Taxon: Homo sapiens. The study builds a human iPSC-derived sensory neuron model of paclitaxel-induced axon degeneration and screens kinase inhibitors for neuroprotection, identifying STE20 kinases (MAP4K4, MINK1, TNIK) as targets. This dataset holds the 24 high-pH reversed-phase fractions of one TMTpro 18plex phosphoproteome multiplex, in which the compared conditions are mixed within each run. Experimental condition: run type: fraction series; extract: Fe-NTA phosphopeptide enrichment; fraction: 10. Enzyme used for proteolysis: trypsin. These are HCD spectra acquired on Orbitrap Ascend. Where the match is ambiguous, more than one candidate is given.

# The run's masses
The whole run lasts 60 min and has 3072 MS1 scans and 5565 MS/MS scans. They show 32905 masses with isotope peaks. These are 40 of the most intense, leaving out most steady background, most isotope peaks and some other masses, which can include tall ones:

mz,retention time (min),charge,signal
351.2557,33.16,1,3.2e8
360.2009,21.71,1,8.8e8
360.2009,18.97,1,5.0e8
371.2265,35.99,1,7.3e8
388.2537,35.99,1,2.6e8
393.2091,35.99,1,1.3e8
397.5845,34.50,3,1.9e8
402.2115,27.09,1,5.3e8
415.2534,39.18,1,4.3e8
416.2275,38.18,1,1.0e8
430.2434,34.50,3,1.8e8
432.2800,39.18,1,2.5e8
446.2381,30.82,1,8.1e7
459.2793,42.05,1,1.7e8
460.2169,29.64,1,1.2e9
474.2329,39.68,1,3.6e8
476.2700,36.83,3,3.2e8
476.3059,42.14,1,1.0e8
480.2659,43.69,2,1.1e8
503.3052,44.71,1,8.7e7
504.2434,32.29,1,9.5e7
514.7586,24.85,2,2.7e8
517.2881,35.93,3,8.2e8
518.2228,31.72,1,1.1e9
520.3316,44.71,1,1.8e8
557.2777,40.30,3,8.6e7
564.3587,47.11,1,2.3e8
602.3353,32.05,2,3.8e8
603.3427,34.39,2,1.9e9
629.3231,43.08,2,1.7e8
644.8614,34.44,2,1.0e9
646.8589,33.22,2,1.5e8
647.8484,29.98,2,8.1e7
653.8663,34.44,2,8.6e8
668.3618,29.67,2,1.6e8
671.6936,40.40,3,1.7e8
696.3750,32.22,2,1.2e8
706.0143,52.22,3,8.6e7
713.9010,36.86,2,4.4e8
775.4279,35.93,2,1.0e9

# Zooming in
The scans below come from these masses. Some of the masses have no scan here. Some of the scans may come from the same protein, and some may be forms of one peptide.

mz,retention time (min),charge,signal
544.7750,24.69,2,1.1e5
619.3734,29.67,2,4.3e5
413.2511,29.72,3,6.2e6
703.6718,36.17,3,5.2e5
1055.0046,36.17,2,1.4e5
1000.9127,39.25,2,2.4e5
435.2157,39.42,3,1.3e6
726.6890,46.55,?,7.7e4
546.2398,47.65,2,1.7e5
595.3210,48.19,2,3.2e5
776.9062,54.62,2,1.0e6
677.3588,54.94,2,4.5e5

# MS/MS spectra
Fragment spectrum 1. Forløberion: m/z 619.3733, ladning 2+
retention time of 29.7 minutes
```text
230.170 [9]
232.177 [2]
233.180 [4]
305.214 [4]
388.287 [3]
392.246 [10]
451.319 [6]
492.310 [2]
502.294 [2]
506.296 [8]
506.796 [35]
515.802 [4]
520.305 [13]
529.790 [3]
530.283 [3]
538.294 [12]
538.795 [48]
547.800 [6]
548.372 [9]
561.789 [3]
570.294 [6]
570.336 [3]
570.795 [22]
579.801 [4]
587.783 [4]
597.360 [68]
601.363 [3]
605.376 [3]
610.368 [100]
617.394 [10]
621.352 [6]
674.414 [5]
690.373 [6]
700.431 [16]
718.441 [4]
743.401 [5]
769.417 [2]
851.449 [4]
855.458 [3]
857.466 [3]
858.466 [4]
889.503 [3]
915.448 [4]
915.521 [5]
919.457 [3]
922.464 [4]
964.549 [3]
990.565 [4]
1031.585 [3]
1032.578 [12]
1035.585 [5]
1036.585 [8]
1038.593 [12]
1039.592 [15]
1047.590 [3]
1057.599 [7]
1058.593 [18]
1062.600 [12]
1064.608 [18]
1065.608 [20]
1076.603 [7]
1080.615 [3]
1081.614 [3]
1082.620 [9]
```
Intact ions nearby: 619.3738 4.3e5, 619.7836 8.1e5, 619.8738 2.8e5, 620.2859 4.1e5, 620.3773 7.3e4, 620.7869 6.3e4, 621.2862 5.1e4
Assignment: [+304.2071]-SGGPSPK[+304.2071]
Match confidence: high, 90%
Fragment annotation: cleaved tag (305.214); b1 (392.246); y1 (451.319); y2 (548.372); parent-H2O 2+ (610.368); y3-H2O (617.394); b5 (690.373); b6-H2O (769.417)

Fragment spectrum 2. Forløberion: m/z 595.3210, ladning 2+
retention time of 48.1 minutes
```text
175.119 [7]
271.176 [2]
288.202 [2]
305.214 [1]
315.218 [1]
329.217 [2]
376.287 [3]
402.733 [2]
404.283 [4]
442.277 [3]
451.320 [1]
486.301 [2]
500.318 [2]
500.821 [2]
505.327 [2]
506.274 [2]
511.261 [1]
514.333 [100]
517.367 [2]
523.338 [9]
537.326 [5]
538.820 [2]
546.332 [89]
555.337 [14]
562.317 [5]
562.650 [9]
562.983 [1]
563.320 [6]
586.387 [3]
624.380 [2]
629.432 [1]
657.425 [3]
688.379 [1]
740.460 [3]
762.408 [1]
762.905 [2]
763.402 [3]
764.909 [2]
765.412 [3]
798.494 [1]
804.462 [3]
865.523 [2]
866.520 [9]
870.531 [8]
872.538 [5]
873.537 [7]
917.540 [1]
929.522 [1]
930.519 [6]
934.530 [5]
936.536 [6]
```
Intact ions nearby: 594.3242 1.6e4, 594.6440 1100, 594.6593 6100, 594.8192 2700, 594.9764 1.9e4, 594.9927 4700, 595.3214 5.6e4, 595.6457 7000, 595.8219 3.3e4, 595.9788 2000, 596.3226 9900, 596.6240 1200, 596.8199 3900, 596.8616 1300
Assignment: [+304.2071]-VLS[+79.9663]AM[+15.9949]IR
Match confidence: very high, 99%
Fragment annotation: y1 (175.119); y2-NH3 (271.176); y2 (288.202); cleaved tag (305.214); a1 (376.287); b1 (404.283); y4-CH4SO (442.277); y4 (506.274); b2 (517.367); parent-H3PO4 2+ (546.332); parent-CH4SO 2+ (563.320); b3-H3PO4 (586.387); b4-H3PO4 (657.425); y6-H3PO4 (688.379); b5-H3PO4 (804.462); b6-H3PO4 (917.540)

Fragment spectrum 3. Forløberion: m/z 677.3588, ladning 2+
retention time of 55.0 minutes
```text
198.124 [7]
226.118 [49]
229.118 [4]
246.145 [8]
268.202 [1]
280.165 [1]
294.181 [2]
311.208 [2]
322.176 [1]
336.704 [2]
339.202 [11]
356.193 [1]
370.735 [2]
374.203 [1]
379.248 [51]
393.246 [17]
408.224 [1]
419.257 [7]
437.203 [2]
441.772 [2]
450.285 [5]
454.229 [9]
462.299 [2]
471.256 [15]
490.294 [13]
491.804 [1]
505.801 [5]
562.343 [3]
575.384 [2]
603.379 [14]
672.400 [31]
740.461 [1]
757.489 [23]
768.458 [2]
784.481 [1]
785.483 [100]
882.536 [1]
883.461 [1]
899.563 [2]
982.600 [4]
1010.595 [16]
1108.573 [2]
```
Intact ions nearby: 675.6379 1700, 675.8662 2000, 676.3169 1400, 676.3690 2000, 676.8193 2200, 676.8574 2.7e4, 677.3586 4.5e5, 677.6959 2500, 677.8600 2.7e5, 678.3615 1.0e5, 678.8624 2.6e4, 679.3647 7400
Assignment: [+304.2071]-NAIS[+79.9663]LPQLN
Match confidence: very high, 99%
Fragment annotation: int(PQ-CO) (198.124); int(PQ) (226.118); y2-NH3 (229.118); y2 (246.145); int(LPQ) (339.202); y3-H2O (356.193); y3 (374.203); b1 (419.257); y4-NH3 (454.229); a2 (462.299); y4 (471.256); b2 (490.294); a3 (575.384); b3 (603.379); b4-H3PO4 (672.400); b5-H3PO4 (785.483); b6-H3PO4 (882.536); b5 (883.461); b7-H3PO4 (1010.595); b7 (1108.573)

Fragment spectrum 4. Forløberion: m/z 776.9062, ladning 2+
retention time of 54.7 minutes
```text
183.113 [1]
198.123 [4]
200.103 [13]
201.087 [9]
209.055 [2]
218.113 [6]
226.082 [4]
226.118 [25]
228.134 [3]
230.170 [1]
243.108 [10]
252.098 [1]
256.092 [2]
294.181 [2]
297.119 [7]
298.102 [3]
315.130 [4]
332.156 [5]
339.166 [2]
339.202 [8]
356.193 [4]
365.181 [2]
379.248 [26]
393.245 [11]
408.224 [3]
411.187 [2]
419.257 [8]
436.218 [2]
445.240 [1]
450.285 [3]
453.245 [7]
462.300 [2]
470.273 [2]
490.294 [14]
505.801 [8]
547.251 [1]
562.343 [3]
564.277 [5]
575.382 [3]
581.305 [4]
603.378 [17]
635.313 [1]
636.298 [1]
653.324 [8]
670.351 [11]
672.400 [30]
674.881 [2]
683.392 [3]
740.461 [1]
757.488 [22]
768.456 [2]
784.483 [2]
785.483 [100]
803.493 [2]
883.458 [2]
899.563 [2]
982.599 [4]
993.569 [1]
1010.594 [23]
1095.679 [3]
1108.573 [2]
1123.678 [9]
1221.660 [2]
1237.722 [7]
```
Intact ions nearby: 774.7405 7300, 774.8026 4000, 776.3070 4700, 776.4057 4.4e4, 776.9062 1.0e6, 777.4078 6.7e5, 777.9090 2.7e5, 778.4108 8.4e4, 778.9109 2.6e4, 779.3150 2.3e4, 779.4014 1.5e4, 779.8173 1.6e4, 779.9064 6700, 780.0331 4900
Relative to scan 3, the neutral mass is about 199.09 Da heavier. The peaks in common include that scan's b1, b2, b3, b5 and b7. Shifted by that mass: that scan's y2 to 445.240 (y4 here), y4 to 670.351 (y6 here).
Assignment: [+304.2071]-NAIS[+79.9663]LPQLNQA
Match confidence: very high, 99%
Fragment annotation: int(PQ-CO) (198.123); y2-H2O (200.103); y2-NH3 (201.087); y2 (218.113); int(PQ) (226.118); int(LN) (228.134); int(NQ) (243.108); y3-NH3 (315.130); y3 (332.156); int(LPQ) (339.202); int(QLN) (356.193); b1 (419.257); y4 (445.240); int(PQLN) (453.245); a2 (462.300); b2 (490.294); a3 (575.382); int(PQLNQ) (581.305); b3 (603.378); y6-NH3 (653.324); y6 (670.351); b4-H3PO4 (672.400); b5-H3PO4 (785.483); b5 (883.458); b7-H3PO4 (1010.594); b7 (1108.573); b8-H3PO4 (1123.678); b8 (1221.660); b9-H3PO4 (1237.722)

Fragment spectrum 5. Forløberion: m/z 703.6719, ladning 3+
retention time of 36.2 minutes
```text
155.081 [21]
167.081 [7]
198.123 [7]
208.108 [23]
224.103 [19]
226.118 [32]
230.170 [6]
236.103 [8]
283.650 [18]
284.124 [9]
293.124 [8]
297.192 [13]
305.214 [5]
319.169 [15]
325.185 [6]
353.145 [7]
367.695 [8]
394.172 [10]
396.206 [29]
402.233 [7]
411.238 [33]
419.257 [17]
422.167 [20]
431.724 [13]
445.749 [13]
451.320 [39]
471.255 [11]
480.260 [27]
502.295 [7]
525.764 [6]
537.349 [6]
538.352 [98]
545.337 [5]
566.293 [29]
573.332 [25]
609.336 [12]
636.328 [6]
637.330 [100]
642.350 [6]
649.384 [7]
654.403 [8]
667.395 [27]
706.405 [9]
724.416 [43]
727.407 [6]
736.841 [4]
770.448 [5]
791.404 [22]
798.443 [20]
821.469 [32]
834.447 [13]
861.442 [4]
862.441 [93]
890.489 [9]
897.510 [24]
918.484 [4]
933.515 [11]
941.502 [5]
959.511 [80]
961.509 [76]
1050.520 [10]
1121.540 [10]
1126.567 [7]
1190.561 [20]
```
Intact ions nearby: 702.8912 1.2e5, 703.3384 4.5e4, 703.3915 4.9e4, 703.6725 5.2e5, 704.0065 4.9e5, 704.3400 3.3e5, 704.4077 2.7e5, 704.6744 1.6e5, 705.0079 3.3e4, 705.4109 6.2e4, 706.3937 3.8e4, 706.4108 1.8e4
Assignment: [+304.2071]-NM[+15.9949]APGAVC[+57.0215]S[+79.9663]PGESK[+304.2071]
Match confidence: very high, 99%
Fragment annotation: int(PG) (155.081); int(APG) (226.118); int(PGE) (284.124); cleaved tag (305.214); int(PGAV) (325.185); y5-H2O 2+ (402.233); y5 2+ (411.238); b1 (419.257); y6-H3PO4 2+ (445.749); y1 (451.320); b2-CH4SO (502.295); y7-H3PO4 2+ (525.764); y2 (538.352); b2 (566.293); b3-CH4SO (573.332); a3 (609.336); b3 (637.330); y3-H2O (649.384); y3 (667.395); y4-H2O (706.405); y4 (724.416); b5-CH4SO (727.407); y11 2+ (736.841); b5 (791.404); b6-CH4SO (798.443); y5 (821.469); a6 (834.447); b6 (862.441); y6-H3PO4 (890.489); b7-CH4SO (897.510); a7 (933.515); b7 (961.509); y7-H3PO4 (1050.520); b8 (1121.540); b9-H3PO4 (1190.561)

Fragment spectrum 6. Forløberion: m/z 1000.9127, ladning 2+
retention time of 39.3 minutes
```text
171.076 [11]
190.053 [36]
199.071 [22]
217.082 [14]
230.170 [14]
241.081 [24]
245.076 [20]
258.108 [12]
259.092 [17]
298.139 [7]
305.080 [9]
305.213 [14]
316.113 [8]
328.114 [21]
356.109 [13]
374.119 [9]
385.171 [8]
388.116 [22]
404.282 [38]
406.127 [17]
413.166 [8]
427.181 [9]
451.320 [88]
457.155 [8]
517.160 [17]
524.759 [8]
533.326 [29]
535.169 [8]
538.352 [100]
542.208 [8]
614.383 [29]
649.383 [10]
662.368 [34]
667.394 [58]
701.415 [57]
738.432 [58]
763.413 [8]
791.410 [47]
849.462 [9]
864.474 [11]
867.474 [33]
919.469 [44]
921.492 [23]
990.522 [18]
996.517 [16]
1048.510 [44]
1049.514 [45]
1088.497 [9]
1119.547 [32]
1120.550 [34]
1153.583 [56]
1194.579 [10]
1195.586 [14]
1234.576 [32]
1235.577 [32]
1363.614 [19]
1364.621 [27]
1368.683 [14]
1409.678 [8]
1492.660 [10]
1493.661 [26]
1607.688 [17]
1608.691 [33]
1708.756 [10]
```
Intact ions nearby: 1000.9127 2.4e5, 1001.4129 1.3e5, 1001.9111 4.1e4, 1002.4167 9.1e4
Assignment: [+42.0106]-M[+15.9949]DTESQYS[+79.9663]GYSYK[+304.2071]
Match confidence: very high, 99%
Fragment annotation: b1 (190.053); b2-CH4SO (241.081); b2 (305.080); cleaved tag (305.213); b3-H2O (388.116); b3 (406.127); y1 (451.320); b4-H2O (517.160); b4 (535.169); y2 (614.383); y3 (701.415); y4 (864.474); y5 (921.492); y6-H3PO4 (990.522); y6 (1088.497); y7-H3PO4 (1153.583); y9-H3PO4 (1368.683)

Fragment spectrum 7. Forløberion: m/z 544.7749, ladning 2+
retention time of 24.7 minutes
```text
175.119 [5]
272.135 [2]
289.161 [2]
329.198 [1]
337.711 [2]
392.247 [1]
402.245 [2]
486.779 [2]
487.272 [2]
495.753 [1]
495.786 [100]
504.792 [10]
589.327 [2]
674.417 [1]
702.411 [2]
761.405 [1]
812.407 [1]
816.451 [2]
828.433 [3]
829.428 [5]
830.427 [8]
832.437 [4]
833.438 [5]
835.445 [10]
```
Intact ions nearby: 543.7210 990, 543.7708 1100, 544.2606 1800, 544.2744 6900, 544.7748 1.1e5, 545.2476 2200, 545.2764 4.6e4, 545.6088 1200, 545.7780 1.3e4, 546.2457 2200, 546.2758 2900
Assignment: no reliable match

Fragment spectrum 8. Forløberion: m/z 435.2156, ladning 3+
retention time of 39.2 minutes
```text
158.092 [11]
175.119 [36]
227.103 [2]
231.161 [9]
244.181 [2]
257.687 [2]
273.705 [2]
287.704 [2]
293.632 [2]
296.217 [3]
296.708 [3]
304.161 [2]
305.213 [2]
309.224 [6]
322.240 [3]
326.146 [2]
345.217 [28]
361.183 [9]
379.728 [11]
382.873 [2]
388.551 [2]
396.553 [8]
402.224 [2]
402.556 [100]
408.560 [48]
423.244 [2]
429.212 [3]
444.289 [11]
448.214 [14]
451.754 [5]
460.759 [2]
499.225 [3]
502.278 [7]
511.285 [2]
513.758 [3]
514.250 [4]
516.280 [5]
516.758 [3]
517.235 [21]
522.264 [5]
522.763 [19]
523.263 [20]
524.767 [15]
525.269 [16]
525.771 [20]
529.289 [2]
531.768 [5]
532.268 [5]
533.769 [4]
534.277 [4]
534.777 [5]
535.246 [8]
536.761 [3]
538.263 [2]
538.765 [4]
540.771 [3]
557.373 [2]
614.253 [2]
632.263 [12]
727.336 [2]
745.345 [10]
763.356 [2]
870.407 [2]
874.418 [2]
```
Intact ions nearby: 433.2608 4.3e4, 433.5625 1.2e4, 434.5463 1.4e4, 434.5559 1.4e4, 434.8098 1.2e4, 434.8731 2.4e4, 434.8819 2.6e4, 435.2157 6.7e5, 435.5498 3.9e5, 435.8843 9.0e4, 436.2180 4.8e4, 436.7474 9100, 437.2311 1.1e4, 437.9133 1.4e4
Assignment: [+304.2071]-RLDS[+79.9663]SGER
Match confidence: very high, 99%
Fragment annotation: y1-NH3 (158.092); y1 (175.119); b1 2+ (231.161); b2 2+ (287.704); y2 (304.161); cleaved tag (305.213); b3 2+ (345.217); y3 (361.183); b4-H3PO4 2+ (379.728); parent-H3PO4 3+ (402.556); b5-H3PO4 2+ (423.244); parent-H2O 3+ (429.212); y4 (448.214); b6-H3PO4 2+ (451.754); b7-H3PO4 2+ (516.280); y5-H3PO4 (517.235); b2-NH3 (557.373); y6-H3PO4 (632.263); y7-H3PO4 (745.345)

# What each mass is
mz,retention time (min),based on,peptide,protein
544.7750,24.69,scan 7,no label,-
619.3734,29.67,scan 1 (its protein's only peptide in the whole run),[+304.2071]-SGGPSPK[+304.2071],RBMXL1 (rests on one peptide)
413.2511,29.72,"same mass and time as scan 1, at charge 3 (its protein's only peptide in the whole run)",[+304.2071]-SGGPSPK[+304.2071],RBMXL1 (rests on one peptide)
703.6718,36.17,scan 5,[+304.2071]-NM[+15.9949]APGAVC[+57.0215]S[+79.9663]PGESK[+304.2071],TNKS1BP1
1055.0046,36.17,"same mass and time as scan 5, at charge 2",[+304.2071]-NM[+15.9949]APGAVC[+57.0215]S[+79.9663]PGESK[+304.2071],TNKS1BP1
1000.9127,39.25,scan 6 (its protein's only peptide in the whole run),[+42.0106]-M[+15.9949]DTESQYS[+79.9663]GYSYK[+304.2071],VANGL2 (rests on one peptide)
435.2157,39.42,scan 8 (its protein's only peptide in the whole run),[+304.2071]-RLDS[+79.9663]SGER,HECTD1 (rests on one peptide)
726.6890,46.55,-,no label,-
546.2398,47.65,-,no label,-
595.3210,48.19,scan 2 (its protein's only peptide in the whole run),[+304.2071]-VLS[+79.9663]AM[+15.9949]IR,DNPH1 (rests on one peptide)
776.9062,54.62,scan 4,[+304.2071]-NAIS[+79.9663]LPQLNQA,CDC42EP1
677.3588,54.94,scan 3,[+304.2071]-NAIS[+79.9663]LPQLN,CDC42EP1

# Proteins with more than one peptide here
- Scans 3 and 4: 2 peptides of Cdc42 effector protein 1 (CDC42EP1, Q00587). These scans cover residues 118-128 of its 391 residues.